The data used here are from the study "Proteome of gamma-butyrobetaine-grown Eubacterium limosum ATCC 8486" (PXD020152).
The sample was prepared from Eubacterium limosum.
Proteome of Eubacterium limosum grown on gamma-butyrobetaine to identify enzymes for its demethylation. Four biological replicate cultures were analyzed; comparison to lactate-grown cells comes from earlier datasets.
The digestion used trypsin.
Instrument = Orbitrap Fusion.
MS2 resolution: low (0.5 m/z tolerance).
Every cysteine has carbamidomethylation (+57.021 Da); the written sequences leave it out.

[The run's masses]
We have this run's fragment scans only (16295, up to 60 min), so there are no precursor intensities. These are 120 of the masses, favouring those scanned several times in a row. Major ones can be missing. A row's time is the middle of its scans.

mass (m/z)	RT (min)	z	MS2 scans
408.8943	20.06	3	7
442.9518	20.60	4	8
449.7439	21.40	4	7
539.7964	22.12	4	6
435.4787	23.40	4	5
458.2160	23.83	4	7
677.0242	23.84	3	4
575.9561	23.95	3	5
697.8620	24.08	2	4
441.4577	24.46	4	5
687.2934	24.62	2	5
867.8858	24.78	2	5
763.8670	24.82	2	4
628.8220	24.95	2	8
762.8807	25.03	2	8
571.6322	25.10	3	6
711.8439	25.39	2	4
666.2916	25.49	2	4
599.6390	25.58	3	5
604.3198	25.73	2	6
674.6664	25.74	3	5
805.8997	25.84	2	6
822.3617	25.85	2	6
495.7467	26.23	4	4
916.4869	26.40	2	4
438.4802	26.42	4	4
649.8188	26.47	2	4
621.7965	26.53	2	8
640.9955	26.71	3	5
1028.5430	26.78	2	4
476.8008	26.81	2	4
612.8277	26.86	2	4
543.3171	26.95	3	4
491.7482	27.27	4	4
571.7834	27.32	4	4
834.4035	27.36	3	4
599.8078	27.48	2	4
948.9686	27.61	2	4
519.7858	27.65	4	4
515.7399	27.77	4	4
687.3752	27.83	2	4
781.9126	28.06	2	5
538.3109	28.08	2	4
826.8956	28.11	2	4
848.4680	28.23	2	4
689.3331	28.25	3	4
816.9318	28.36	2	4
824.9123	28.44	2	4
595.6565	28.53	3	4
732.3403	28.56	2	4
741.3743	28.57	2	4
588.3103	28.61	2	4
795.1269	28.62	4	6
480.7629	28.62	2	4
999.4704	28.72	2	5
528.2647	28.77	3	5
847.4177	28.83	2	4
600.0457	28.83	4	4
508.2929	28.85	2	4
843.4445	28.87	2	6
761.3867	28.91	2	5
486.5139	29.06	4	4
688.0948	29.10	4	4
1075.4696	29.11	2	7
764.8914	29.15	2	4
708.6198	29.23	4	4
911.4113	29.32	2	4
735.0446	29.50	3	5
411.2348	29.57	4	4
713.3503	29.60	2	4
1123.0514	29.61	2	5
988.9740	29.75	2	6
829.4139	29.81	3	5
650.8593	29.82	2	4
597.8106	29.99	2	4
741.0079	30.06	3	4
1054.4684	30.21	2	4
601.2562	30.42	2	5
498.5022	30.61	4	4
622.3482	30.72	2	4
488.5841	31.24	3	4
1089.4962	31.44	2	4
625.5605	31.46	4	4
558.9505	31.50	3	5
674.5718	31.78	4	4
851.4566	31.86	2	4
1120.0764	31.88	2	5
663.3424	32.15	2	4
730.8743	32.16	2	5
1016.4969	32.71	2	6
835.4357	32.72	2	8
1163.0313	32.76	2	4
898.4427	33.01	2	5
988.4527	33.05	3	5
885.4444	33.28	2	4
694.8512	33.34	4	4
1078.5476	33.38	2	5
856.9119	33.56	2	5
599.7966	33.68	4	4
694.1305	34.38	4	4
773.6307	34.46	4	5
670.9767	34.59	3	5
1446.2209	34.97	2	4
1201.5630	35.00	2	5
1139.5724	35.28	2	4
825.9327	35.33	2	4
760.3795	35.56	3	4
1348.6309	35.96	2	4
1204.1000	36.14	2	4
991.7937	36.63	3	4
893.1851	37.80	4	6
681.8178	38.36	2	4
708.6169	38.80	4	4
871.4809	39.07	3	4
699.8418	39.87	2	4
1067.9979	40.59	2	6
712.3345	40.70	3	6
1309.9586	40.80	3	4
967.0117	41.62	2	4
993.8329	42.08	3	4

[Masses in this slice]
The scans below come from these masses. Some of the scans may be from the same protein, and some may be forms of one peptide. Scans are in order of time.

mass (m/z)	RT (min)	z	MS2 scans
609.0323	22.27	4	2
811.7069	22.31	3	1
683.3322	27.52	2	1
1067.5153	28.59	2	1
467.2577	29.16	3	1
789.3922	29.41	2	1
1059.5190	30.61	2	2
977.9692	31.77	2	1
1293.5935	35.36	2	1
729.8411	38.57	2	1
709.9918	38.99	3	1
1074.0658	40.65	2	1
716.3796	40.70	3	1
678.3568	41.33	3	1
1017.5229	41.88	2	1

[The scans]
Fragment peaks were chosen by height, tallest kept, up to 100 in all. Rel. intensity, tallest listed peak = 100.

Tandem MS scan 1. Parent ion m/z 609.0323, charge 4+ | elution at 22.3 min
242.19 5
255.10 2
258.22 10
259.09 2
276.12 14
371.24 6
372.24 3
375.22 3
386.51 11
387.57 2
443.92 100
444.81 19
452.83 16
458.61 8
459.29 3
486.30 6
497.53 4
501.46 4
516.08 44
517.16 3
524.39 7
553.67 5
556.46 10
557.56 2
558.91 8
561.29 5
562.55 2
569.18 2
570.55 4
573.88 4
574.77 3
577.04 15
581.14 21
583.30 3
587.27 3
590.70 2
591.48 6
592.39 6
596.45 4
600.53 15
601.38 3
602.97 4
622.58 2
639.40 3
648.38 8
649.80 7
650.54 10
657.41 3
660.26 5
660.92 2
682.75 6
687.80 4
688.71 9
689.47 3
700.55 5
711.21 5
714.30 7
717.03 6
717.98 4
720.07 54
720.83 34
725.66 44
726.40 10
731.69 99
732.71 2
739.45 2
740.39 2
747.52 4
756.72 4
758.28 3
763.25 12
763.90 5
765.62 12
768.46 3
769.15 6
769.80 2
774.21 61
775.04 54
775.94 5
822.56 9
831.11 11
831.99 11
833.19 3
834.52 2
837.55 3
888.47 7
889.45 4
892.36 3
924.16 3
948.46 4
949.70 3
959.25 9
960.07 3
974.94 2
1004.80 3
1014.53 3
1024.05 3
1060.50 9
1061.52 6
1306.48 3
Peptide call: LKEDTWDGDEKDDDRPIEEK (confidence 0.99)
Ions assigned:
b2+	242.19
y2-H2O+	258.22
y2+	276.12
b3+	371.24
y6++	386.51
y7++	443.92
b4+	486.30
y13+++	516.08
y9++	558.91
b5+	587.27
b11-H2O++	650.54
y17+++	688.71
b18+++	720.07
y18+++	731.69
b19+++	763.25
b13-H2O++	765.62
b13++ or y19+++	774.21
y14++	831.11
b7+	888.47
b7+ iso1	889.45
b9+	1060.50
b9+ iso1	1061.52

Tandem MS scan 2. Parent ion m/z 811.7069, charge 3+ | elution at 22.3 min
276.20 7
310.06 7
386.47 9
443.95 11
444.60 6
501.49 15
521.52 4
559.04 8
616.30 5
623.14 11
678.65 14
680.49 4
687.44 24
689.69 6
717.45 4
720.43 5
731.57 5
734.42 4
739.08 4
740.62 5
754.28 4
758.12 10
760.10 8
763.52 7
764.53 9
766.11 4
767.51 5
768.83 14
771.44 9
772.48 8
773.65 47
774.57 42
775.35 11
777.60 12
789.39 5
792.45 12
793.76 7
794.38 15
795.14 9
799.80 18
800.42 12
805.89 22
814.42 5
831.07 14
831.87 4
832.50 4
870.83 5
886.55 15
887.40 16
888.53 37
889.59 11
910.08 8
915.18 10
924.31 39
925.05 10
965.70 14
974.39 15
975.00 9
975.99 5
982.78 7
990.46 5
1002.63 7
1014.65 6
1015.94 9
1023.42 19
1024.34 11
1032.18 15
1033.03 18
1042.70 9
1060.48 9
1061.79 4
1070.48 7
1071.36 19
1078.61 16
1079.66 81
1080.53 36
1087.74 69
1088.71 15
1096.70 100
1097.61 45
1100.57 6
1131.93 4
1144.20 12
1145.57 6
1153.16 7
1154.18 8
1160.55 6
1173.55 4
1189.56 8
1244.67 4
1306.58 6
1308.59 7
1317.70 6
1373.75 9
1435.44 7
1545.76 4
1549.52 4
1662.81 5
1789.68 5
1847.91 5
Same neutral mass as scan 1, at another charge and at about the same time. Recurring here: that scan's b7+, b9+, y2+, y6++, y7++, y9++, y14++ and y18+++.
Peptide call: LKEDTWDGDEKDDDRPIEEK (confidence 0.99)
Ions assigned:
y2+	276.20
y6++	386.47
y7++	443.95
y8++ or y4-NH3+	501.49
y9++	559.04
y10++	623.14
y11-H2O++	678.65
y11++	687.44
y18+++	731.57
y13-H2O++	764.53
y6+	771.44
y13++	773.65
parent-H2O+++	805.89
y14++	831.07
y7+	886.55
b7+	888.53
b7+ iso1	889.59
b15++	910.08
y15-H2O++	915.18
y15++	924.31
y16-H2O++	965.70
y16++	974.39
y17++	1032.18
b9+	1060.48
b18++	1079.66
y18-H2O++	1087.74
y18++	1096.70
b19++	1144.20
y19++	1160.55
b10+	1189.56
y10+	1244.67
b11+	1317.70
y11+	1373.75
y13+	1545.76
b14+	1662.81

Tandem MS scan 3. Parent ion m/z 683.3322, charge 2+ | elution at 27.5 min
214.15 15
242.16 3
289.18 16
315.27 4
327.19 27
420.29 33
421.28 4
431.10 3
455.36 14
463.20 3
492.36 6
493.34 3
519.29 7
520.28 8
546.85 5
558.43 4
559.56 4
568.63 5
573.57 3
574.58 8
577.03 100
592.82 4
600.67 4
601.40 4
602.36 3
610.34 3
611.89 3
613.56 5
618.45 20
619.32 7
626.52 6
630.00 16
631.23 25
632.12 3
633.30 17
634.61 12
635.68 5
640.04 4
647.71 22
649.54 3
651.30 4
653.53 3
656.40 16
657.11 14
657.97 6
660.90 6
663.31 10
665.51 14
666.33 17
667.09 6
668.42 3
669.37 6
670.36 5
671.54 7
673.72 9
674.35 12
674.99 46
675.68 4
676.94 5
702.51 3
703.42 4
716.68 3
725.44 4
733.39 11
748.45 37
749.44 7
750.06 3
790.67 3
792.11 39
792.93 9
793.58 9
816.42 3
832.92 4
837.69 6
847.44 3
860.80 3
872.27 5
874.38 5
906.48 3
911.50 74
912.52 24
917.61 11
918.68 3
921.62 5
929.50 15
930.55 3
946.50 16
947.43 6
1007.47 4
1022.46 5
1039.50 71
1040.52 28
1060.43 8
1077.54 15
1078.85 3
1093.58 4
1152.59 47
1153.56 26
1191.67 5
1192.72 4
Peptide call: NVLQYDNVMNR (confidence 0.99)
Ions assigned:
b2+	214.15
y2+	289.18
b3+	327.19
y3+	420.29
y3+ iso1	421.28
b4+	455.36
y4+	519.29
y8++	520.28
y9++	577.03
b5-NH3+	601.40
b5+	618.45
b5+ iso1	619.32
y5+	633.30
parent-H2O++	674.35
b6+	733.39
y6+	748.45
y6+ iso1	749.44
b7+	847.44
y7+	911.50
y7+ iso1	912.52
b8-NH3+	929.50
b8-NH3+ iso1	930.55
b8+	946.50
b8+ iso1	947.43
y8-NH3+	1022.46
y8+	1039.50
y8+ iso1	1040.52
b9-NH3+	1060.43
b9+	1077.54
y9+	1152.59
y9+ iso1	1153.56
b10+	1191.67
b10+ iso1	1192.72

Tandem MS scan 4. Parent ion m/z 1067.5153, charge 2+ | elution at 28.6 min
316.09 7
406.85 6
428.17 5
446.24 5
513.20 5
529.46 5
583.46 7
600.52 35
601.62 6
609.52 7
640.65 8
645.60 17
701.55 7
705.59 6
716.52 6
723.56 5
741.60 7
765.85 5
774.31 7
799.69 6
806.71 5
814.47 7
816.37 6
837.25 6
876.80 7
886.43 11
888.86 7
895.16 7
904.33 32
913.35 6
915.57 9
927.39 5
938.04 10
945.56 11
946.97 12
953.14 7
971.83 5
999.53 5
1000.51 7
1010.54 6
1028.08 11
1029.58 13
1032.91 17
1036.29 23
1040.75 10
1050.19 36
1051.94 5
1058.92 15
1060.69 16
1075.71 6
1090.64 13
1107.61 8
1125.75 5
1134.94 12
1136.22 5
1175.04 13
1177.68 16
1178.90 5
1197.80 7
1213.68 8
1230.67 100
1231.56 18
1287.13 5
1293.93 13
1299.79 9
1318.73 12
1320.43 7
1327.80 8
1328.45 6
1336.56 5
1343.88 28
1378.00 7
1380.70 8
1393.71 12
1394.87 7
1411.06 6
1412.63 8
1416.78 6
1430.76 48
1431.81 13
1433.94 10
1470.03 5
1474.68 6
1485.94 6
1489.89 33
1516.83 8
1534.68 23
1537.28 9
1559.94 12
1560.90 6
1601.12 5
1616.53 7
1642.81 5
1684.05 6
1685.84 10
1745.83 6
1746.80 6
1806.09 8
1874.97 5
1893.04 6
Peptide call: IQSM(+15.99)VESIGLDEDTPIENK (confidence 0.99)
Ions assigned:
y5-NH3+	583.46
y5+	600.52
y5+ iso1	601.62
y6+	701.55
b7-NH3+	774.31
y7+	816.37
b8-H2O+	886.43
b8+	904.33
y17-H2O++	938.04
y8+	945.56
y17++	946.97
parent-H2O++	1058.92
y9+	1060.69
y11-NH3+	1213.68
y11+	1230.67
y11+ iso1	1231.56
b12+	1318.73
y12+	1343.88
b13-NH3+	1416.78
y13+	1430.76
y13+ iso1	1431.81
b13+	1433.94
b14-H2O+	1516.83
b14+	1534.68
y14+	1559.94
y14+ iso1	1560.90
y16+	1806.09
y17-H2O+	1874.97
y17+	1893.04

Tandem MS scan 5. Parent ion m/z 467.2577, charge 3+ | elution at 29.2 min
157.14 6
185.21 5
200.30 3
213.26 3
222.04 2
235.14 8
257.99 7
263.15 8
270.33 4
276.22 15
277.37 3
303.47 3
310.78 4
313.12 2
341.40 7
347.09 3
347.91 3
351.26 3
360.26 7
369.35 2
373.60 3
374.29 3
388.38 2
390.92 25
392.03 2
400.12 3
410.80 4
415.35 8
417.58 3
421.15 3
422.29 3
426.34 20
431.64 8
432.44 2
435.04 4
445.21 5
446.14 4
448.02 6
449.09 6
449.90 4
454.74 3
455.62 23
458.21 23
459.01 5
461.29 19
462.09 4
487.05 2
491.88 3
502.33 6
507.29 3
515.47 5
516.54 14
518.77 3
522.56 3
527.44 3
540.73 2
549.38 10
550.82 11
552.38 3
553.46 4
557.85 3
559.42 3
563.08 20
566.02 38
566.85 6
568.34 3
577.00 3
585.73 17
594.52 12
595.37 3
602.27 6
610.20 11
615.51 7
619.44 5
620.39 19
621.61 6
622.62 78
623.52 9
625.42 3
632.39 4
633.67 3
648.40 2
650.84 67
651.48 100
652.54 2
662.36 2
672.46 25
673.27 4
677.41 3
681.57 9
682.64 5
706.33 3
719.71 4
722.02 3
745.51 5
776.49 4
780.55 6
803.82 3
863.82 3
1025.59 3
Peptide call: VGLVVHGLSFDEK (confidence 0.99)
Ions assigned:
b2+	157.14
y2+	276.22
b4+	369.35
y3+	390.92
y3+ iso1	392.03
y8-NH3++ or y8-H2O++	458.21
parent-H2O+++	461.29
y9++	516.54
b11++	563.08
y10++	566.02
y11++	622.62
y5+	625.42
y12++	650.84
b7+	662.36

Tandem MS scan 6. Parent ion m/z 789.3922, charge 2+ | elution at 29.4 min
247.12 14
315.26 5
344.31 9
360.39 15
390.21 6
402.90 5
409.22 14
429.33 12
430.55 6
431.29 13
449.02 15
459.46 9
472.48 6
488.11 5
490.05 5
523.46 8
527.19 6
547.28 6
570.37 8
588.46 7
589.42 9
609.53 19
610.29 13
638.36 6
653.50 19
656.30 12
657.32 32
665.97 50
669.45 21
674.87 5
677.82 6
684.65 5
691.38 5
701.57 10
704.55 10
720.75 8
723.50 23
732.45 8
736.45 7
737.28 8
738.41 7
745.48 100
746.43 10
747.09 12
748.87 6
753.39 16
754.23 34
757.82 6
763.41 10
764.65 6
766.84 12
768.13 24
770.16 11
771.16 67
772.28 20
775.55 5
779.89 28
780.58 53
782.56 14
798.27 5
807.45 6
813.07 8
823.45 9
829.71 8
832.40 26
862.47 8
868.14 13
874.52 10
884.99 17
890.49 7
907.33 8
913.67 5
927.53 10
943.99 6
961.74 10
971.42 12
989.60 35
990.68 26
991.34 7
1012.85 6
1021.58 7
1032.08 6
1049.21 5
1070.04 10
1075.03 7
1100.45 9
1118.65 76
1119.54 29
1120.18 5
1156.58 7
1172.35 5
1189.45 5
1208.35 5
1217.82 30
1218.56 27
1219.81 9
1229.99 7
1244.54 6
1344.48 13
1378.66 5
Peptide call: FVLVEDEPEDGLSK with an M+1 precursor (confidence 0.85)
Ions assigned:
b3+	360.39
b4+	459.46
b5-H2O+	570.37
b5+	588.46
y11++	609.53
y12++	665.97
y7+	745.48
y7+ iso1	746.43
parent-H2O++	779.89
b7+	832.40
y8+	874.52
y9+	989.60
y9+ iso1	990.68
y10+	1118.65
y10+ iso1	1119.54
y11+	1217.82

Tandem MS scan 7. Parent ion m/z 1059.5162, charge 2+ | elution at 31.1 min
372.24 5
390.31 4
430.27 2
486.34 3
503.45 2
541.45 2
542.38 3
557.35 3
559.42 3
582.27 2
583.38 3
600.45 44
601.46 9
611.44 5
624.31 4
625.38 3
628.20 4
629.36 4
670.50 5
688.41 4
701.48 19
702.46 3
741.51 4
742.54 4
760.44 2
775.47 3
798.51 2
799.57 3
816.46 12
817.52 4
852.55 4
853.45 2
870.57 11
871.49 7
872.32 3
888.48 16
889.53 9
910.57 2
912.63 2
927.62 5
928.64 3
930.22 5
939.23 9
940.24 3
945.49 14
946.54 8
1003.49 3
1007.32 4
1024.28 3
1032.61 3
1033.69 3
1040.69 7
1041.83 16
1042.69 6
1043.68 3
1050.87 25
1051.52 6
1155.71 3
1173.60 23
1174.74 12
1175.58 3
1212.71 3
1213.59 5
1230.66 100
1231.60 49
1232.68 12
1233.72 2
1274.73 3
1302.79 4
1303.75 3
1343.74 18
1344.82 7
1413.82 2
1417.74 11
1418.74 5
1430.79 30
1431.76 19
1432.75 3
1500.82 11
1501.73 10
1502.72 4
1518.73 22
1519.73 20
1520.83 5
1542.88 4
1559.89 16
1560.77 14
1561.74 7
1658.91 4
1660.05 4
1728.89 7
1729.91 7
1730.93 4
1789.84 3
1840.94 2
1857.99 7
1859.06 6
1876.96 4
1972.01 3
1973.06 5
Relative to scan 4, the neutral mass is about 16.00 Da lighter. Recurring here: scan 4's y5+, y6+, y7+, y11+, y12+, y13+ and y14+. Moved by the same mass: scan 4's b8+ to 888.48, b12+ to 1302.79, b13+ to 1417.74, b14+ to 1518.73, y16+ to 1789.84.
Peptide call: IQSMVESIGLDEDTPIENK (confidence 0.99)
Ions assigned:
y3-H2O+	372.24
y3+	390.31
y4-NH3+	486.34
y4+	503.45
b5-H2O+	541.45
b5-NH3+	542.38
b5+	559.42
y5-NH3+	583.38
y5+	600.45
y5+ iso1	601.46
b6-H2O+	670.50
b6+	688.41
y6+	701.48
y6+ iso1	702.46
b7+	775.47
y7-H2O+	798.51
y7+	816.46
y7+ iso1	817.52
b8-H2O+	870.57
b8+	888.48
b8+ iso1	889.53
y17++	939.23
y8+ or b9+	945.49
b10-H2O+	1040.69
parent-H2O++	1050.87
y10+ or b11+	1173.60
y11-H2O+	1212.71
y11-NH3+	1213.59
y11+	1230.66
y11+ iso1	1231.60
a12+	1274.73
b12+	1302.79
b12+ iso1	1303.75
y12+	1343.74
y12+ iso1	1344.82
y13-NH3+	1413.82
b13+	1417.74
b13+ iso1	1418.74
y13+	1430.79
y13+ iso1	1431.76
b14-H2O+	1500.82
b14+	1518.73
b14+ iso1	1519.73
y14+	1559.89
y14+ iso1	1560.77
y15+	1658.91
y15+ iso1	1660.05
b16+	1728.89
b16+ iso1	1729.91
y16+	1789.84
b17-NH3+	1840.94
b17+	1857.99
b17+ iso1	1859.06
y17+	1876.96
b18+	1972.01

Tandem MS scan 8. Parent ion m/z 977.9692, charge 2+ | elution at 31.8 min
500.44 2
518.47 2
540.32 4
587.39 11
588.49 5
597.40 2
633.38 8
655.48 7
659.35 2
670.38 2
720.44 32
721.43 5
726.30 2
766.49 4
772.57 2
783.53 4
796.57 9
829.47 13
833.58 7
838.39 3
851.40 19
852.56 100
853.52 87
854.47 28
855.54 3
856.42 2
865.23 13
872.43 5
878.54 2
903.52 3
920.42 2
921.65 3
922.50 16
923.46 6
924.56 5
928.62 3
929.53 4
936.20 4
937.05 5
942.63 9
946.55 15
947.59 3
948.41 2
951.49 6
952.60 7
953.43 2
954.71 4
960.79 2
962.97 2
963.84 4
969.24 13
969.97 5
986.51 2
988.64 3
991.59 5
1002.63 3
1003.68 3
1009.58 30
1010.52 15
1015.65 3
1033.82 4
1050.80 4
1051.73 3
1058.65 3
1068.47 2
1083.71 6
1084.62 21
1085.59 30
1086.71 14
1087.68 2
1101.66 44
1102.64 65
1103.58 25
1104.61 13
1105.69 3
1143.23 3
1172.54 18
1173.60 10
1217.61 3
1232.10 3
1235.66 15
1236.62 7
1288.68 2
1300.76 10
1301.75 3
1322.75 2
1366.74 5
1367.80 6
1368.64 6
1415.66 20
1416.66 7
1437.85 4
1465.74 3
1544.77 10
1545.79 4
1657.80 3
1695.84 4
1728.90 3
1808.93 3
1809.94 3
Peptide call: ILALEDQYSAMSDEELK (confidence 0.99)
Ions assigned:
y4+	518.47
b5+	540.32
y5+	633.38
b6+	655.48
y6+	720.44
y6+ iso1	721.43
b7-NH3+	766.49
b7+	783.53
y14++	829.47
y7+	851.40
y15++	865.23
y8+	922.50
y8+ iso1	923.46
b8-H2O+	928.62
b8-NH3+	929.53
b8+	946.55
b8+ iso1	947.59
parent-H2O++	969.24
y9-H2O+	991.59
y9+	1009.58
y9+ iso1	1010.52
b9-H2O+	1015.65
y10+	1172.54
y10+ iso1	1173.60
b11-H2O+	1217.61
b11+	1235.66
b11+ iso1	1236.62
y11+	1300.76
y11+ iso1	1301.75
b12+	1322.75
y12+	1415.66
y12+ iso1	1416.66
b13+	1437.85
y13+	1544.77
y13+ iso1	1545.79
y14+	1657.80
b15+	1695.84
y15+	1728.90
b16+	1808.93
b16+ iso1	1809.94

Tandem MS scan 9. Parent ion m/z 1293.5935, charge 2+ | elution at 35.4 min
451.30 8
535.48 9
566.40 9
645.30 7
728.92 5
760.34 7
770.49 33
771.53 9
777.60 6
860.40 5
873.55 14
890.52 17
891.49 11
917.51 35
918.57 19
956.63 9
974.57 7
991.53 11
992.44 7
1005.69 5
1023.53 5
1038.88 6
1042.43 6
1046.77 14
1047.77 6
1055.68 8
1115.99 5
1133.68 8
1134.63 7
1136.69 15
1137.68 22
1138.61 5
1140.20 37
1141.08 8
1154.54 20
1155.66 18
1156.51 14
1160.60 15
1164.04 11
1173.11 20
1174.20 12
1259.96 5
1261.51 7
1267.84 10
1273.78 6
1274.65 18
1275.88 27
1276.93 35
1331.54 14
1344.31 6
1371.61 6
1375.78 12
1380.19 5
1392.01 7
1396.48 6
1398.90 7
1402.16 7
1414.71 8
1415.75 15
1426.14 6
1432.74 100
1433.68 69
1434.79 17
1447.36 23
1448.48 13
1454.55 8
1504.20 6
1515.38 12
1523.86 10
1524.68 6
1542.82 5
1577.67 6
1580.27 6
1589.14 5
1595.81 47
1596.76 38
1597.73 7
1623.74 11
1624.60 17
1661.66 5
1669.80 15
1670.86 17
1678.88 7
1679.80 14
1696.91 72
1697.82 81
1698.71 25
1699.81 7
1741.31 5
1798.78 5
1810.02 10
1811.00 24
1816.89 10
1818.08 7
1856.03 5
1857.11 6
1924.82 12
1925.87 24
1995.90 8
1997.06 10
Peptide call: IEAYNADITYGTNNEFGFDYLR (confidence 0.99)
Ions assigned:
y3+	451.30
y4+	566.40
b6-NH3+	645.30
b7-NH3+	760.34
y6+	770.49
y6+ iso1	771.53
b8-NH3+	873.55
b8+	890.52
b8+ iso1	891.49
y7+	917.51
y7+ iso1	918.57
b9-NH3+	974.57
b9+	991.53
b9+ iso1	992.44
y18-H2O++ or y8+	1046.77
y18++	1055.68
b10-H2O+	1136.69
b10-NH3+	1137.68
b10-NH3+ iso1	1138.61
b10+	1154.54
b10+ iso1	1155.66
y9+	1160.60
y10+	1274.65
y11+	1375.78
y12-H2O+	1414.71
y12-NH3+	1415.75
y12+	1432.74
y12+ iso1	1433.68
y13+	1595.81
y13+ iso1	1596.76
b15+	1669.80
b15+ iso1	1670.86
y14-H2O+	1678.88
y14-NH3+	1679.80
y14+	1696.91
y14+ iso1	1697.82
b16-H2O+	1798.78
y15+	1810.02
b16+	1816.89
b16+ iso1	1818.08
b17-H2O+	1856.03
b17-H2O+ iso1	1857.11
y16+	1924.82
y17+	1995.90
y17+ iso1	1997.06

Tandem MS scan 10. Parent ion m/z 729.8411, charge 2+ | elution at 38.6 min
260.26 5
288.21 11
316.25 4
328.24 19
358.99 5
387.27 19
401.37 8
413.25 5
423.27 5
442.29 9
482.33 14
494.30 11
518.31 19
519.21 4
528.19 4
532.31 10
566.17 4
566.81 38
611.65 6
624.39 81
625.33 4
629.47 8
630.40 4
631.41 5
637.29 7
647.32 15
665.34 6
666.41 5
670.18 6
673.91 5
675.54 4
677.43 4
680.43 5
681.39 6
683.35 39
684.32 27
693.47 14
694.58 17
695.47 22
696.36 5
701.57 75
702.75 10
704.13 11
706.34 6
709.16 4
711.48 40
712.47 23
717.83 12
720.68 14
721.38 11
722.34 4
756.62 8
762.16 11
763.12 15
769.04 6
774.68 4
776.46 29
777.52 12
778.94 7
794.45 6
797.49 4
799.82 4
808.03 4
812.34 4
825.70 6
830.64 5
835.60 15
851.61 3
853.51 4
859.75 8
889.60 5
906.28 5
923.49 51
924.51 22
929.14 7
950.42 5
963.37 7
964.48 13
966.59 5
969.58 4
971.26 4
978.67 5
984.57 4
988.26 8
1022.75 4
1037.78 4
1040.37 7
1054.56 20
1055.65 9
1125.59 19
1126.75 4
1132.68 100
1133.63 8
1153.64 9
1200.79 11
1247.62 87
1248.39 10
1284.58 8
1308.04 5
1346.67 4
Peptide call: EGFAMFEDMILR (confidence 0.99)
Ions assigned:
y2+	288.21
b3-H2O+	316.25
b4-H2O+	387.27
y3+	401.37
b5-H2O+	518.31
b5-H2O+ iso1	519.21
y4+	532.31
y5-H2O+	629.47
y5+	647.32
b6+	683.35
y6+	776.46
y6+ iso1	777.52
b7-H2O+	794.45
b7+	812.34
y7+	923.49
y7+ iso1	924.51
b9-H2O+	1040.37
y8+	1054.56
y8+ iso1	1055.65
y9+	1125.59
y9+ iso1	1126.75
b11+	1284.58

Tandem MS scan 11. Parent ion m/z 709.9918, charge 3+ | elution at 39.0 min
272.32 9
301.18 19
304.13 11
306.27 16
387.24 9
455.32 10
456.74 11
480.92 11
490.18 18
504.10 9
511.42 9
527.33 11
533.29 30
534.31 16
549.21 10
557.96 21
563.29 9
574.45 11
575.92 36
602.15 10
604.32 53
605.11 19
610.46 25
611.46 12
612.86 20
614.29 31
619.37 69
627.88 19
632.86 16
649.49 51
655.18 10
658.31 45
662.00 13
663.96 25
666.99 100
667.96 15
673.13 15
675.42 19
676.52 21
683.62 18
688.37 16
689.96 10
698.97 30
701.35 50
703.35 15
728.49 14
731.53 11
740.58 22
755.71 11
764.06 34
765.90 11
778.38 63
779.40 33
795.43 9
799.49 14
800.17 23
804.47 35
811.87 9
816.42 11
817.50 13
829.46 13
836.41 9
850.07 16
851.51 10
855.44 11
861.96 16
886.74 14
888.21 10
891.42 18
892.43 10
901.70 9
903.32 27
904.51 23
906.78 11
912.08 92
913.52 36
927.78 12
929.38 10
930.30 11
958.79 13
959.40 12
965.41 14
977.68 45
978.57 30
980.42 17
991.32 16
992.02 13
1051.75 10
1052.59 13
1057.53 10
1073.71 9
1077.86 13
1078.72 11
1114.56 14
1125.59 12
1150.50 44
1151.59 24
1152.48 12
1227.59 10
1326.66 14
Peptide call: QGDPGSSQFFVSLEDDLMR (confidence 0.99)
Ions assigned:
b3+	301.18
y2+	306.27
b5+	455.32
b11++	575.92
y10++	612.86
b12++	619.37
y5+	649.49
b13-H2O++	666.99
b14++	740.58
y6+	778.38
y6+ iso1	779.40
b16++	855.44
y7+	891.42
y7+ iso1	892.43
b17++	912.08
b18++	977.68
y8+	978.57
b11+	1150.50
b11+ iso1	1151.59

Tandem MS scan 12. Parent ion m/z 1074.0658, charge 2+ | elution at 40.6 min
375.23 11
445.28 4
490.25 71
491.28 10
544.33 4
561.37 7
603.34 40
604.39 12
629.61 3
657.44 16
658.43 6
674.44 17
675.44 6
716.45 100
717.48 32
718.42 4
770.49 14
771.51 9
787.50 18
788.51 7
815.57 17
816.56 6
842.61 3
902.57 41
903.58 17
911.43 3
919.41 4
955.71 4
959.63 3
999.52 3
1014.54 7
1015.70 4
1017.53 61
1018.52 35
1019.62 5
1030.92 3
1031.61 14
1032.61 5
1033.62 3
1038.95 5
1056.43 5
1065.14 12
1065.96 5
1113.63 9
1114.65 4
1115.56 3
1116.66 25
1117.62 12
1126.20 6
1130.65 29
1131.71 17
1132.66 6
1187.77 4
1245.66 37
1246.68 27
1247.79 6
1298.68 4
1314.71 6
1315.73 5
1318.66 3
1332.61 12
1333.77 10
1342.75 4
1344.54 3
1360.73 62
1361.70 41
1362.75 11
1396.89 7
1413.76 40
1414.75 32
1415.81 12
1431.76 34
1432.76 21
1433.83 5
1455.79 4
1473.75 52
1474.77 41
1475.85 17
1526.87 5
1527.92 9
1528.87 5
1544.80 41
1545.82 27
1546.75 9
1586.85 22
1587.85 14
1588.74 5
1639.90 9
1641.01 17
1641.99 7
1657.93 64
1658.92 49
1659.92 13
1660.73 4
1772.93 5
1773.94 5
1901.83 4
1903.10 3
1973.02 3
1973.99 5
Peptide call: VLNYAIIDEVDSVLIDEAR (confidence 0.99)
Ions assigned:
y3+	375.23
y4+ or b4+	490.25
b5-NH3+	544.33
b5+	561.37
y5+	603.34
y5+ iso1	604.39
b6-NH3+	657.44
b6-NH3+ iso1	658.43
b6+	674.44
b6+ iso1	675.44
y6+	716.45
y6+ iso1	717.48
b7-NH3+	770.49
b7-NH3+ iso1	771.51
b7+	787.50
b7+ iso1	788.51
y7+	815.57
y7+ iso1	816.56
y8+ or b8+	902.57
y9-H2O+	999.52
b9-NH3+	1014.54
b9-NH3+ iso1	1015.70
y9+	1017.53
y9+ iso1	1018.52
b9+	1031.61
b9+ iso1	1032.61
parent-H2O++	1065.14
b10-NH3+	1113.63
b10-NH3+ iso1	1114.65
y10+	1116.66
y10+ iso1	1117.62
b10+	1130.65
b10+ iso1	1131.71
y11+	1245.66
y11+ iso1	1246.68
b12-H2O+	1314.71
b12+	1332.61
b12+ iso1	1333.77
y12-H2O+	1342.75
y12+	1360.73
y12+ iso1	1361.70
b13-H2O+	1413.76
b13-H2O+ iso1	1414.75
b13+	1431.76
b13+ iso1	1432.76
y13-H2O+	1455.79
y13+	1473.75
y13+ iso1	1474.77
b14-H2O+	1526.87
b14-NH3+	1527.92
b14-NH3+ iso1	1528.87
b14+	1544.80
b14+ iso1	1545.82
y14+	1586.85
y14+ iso1	1587.85
b15-H2O+ or y15-H2O+	1639.90
b15-NH3+ or y15-NH3+	1641.01
y15+	1657.93
y15+ iso1	1658.92
b16+	1772.93
b16+ iso1	1773.94
b18+	1973.02

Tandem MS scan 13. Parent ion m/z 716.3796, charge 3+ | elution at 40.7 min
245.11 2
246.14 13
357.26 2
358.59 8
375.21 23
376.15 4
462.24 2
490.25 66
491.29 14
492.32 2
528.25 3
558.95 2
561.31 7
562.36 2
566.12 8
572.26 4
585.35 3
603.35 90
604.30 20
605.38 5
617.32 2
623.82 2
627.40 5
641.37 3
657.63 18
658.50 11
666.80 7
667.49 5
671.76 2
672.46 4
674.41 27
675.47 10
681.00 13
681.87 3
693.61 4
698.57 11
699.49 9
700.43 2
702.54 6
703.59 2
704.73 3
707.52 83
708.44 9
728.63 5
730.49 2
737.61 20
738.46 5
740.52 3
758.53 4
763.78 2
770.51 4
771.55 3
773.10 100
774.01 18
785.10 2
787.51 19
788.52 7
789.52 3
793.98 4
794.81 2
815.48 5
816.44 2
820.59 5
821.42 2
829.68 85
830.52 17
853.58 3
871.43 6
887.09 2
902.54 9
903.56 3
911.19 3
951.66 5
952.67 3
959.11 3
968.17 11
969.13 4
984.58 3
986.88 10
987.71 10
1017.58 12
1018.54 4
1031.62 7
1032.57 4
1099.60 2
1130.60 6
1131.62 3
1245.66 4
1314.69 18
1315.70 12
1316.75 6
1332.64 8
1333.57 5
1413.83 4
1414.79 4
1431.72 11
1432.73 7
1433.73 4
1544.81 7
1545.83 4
Same neutral mass as scan 12, in a different charge state and at about the same time. The peaks in common include scan 12's b10+, b12+, b13+, b14+, y3+, y5+, y7+ and y9+.
Peptide call: VLNYAIIDEVDSVLIDEAR (confidence 0.99)
Ions assigned:
y2+	246.14
y3-H2O+	357.26
y3+	375.21
y3+ iso1	376.15
y4+ or b4+	490.25
y10++	558.95
b5+	561.31
b5+ iso1	562.36
y5-H2O+	585.35
y5+	603.35
y5+ iso1	604.30
b6+	674.41
b6+ iso1	675.47
y12++	681.00
b13-H2O++	707.52
y13++	737.61
b7-NH3+	770.51
b14++	773.10
b7+	787.51
b7+ iso1	788.52
y14++	793.98
y7+	815.48
y7+ iso1	816.44
y15++ or b15++	829.68
b16++	887.09
y8+ or b8+	902.54
y17++	968.17
b18++	986.88
y9+	1017.58
y9+ iso1	1018.54
b9+	1031.62
b9+ iso1	1032.57
y10-NH3+	1099.60
b10+	1130.60
b10+ iso1	1131.62
b12-H2O+	1314.69
b12-H2O+ iso1	1315.70
b12+	1332.64
b12+ iso1	1333.57
b13+	1431.72
b13+ iso1	1432.73
b14+	1544.81
b14+ iso1	1545.83

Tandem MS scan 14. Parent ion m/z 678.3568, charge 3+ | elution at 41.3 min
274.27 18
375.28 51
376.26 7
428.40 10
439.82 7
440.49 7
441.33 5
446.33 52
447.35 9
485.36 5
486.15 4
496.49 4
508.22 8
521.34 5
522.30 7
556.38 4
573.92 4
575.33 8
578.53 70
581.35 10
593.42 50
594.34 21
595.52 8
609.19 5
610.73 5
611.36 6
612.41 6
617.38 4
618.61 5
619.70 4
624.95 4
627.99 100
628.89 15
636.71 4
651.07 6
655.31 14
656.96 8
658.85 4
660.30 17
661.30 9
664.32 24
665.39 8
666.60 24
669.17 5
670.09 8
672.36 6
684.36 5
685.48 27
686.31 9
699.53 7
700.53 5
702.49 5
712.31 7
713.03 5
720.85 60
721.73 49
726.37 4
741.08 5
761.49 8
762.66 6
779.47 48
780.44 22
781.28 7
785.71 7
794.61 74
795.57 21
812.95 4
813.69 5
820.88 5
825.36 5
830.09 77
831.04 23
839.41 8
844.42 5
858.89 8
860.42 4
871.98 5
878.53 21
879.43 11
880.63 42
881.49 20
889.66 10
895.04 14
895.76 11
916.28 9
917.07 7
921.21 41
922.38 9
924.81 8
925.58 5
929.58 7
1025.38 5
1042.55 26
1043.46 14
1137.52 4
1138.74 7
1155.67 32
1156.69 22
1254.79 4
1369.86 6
Peptide call: LANGETLDDILVDAFATVR (confidence 0.99)
Ions assigned:
y2+	274.27
y3+	375.28
y3+ iso1	376.26
y4-H2O+	428.40
y8++	439.82
y4+	446.33
y4+ iso1	447.35
b5+	485.36
y9++	496.49
y5-H2O+	575.33
b11++	578.53
y5+	593.42
y5+ iso1	594.34
b12++	627.99
y6+	664.32
y6+ iso1	665.39
b13++	685.48
b7+	699.53
b14++	720.85
y7-H2O+	761.49
y7+	779.47
y7+ iso1	780.44
b15++	794.61
b16++	830.09
y15++	839.41
y8+	878.53
y8+ iso1	879.43
b17++	880.63
b18-H2O++	921.21
b9+	929.58
b10+	1042.55
b10+ iso1	1043.46
b11+	1155.67
b11+ iso1	1156.69
b12+	1254.79
b13+	1369.86

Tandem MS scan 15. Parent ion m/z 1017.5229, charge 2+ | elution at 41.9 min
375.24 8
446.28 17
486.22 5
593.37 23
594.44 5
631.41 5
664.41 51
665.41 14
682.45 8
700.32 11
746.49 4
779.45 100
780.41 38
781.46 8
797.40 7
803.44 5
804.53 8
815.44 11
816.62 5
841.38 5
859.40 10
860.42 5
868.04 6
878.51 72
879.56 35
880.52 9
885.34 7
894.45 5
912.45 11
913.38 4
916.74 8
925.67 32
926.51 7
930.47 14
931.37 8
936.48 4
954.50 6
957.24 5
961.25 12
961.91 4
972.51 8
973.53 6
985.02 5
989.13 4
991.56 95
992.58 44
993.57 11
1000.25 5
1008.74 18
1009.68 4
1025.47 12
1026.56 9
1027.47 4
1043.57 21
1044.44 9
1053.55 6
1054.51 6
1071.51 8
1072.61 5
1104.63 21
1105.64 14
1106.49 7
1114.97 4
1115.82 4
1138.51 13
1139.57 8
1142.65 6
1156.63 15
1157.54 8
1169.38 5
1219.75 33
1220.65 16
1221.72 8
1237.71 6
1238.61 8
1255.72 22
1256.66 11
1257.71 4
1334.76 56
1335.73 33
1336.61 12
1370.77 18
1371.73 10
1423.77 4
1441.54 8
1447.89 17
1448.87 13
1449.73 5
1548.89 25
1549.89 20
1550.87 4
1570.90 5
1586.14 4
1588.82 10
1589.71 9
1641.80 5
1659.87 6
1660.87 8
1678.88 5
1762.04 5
Relative to scan 14, this peptide measures about 0.98 Da heavier. Recurring here: that scan's y3+, y4+, y5+, y6+, y7+ and y8+.
Peptide call: LAN(+0.98)GETLDDILVDAFATVR (confidence 0.95)
Ions assigned:
y3+	375.24
y4+	446.28
b5+	486.22
y5+	593.37
y5+ iso1	594.44
y6+	664.41
y6+ iso1	665.41
b7-H2O+	682.45
b7+	700.32
y7+	779.45
y7+ iso1	780.41
b8-H2O+	797.40
b8+	815.44
b8+ iso1	816.62
y16++	868.04
y8+	878.51
y8+ iso1	879.56
b9-H2O+	912.45
y17++	925.67
b9+	930.47
b9+ iso1	931.37
y18++	961.25
y9+	991.56
y9+ iso1	992.58
parent-H2O++	1008.74
b10-H2O+	1025.47
b10+	1043.57
b10+ iso1	1044.44
y10+	1104.63
y10+ iso1	1105.64
b11+	1156.63
b11+ iso1	1157.54
y11+	1219.75
y11+ iso1	1220.65
b12-H2O+	1237.71
b12-NH3+	1238.61
b12+	1255.72
b12+ iso1	1256.66
y12+	1334.76
y12+ iso1	1335.73
b13+	1370.77
b13+ iso1	1371.73
b14-H2O+	1423.77
y13+	1447.89
y13+ iso1	1448.87
y14+	1548.89
y14+ iso1	1549.89
b15-H2O+	1570.90
b15+	1588.82
b15+ iso1	1589.71
b16-H2O+	1641.80
y15-NH3+	1660.87

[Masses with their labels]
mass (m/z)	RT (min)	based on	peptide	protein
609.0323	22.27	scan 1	LKEDTWDGDEKDDDRPIEEK	secA
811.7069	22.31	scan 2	LKEDTWDGDEKDDDRPIEEK	secA
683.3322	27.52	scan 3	NVLQYDNVMNR	secA
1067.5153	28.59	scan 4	IQSM(+15.99)VESIGLDEDTPIENK	secA
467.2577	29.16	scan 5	VGLVVHGLSFDEK	secA
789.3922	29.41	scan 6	FVLVEDEPEDGLSK with an M+1 precursor	Flavin reductase (A0ABT5UQ14)
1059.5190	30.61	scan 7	IQSMVESIGLDEDTPIENK	secA
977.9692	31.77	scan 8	ILALEDQYSAMSDEELK	secA
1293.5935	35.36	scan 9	IEAYNADITYGTNNEFGFDYLR	secA
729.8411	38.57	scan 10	EGFAMFEDMILR	secA
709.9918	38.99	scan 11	QGDPGSSQFFVSLEDDLMR	secA
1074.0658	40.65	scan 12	VLNYAIIDEVDSVLIDEAR	secA
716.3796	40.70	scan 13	VLNYAIIDEVDSVLIDEAR	secA
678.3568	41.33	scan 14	LANGETLDDILVDAFATVR	secA
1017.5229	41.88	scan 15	LAN(+0.98)GETLDDILVDAFATVR	secA

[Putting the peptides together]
- Scans 1, 2, 3, 4, 5, 7, 8, 9, 10, 11, 12, 13, 14 and 15: 10 peptides of Protein translocase subunit SecA (secA, A0AAC9QTH6). These scans cover residues 25-41, 51-69, 151-185, 199-217, 243-262, 544-562, 569-587, 610-620 and 770-781 of its 851 residues.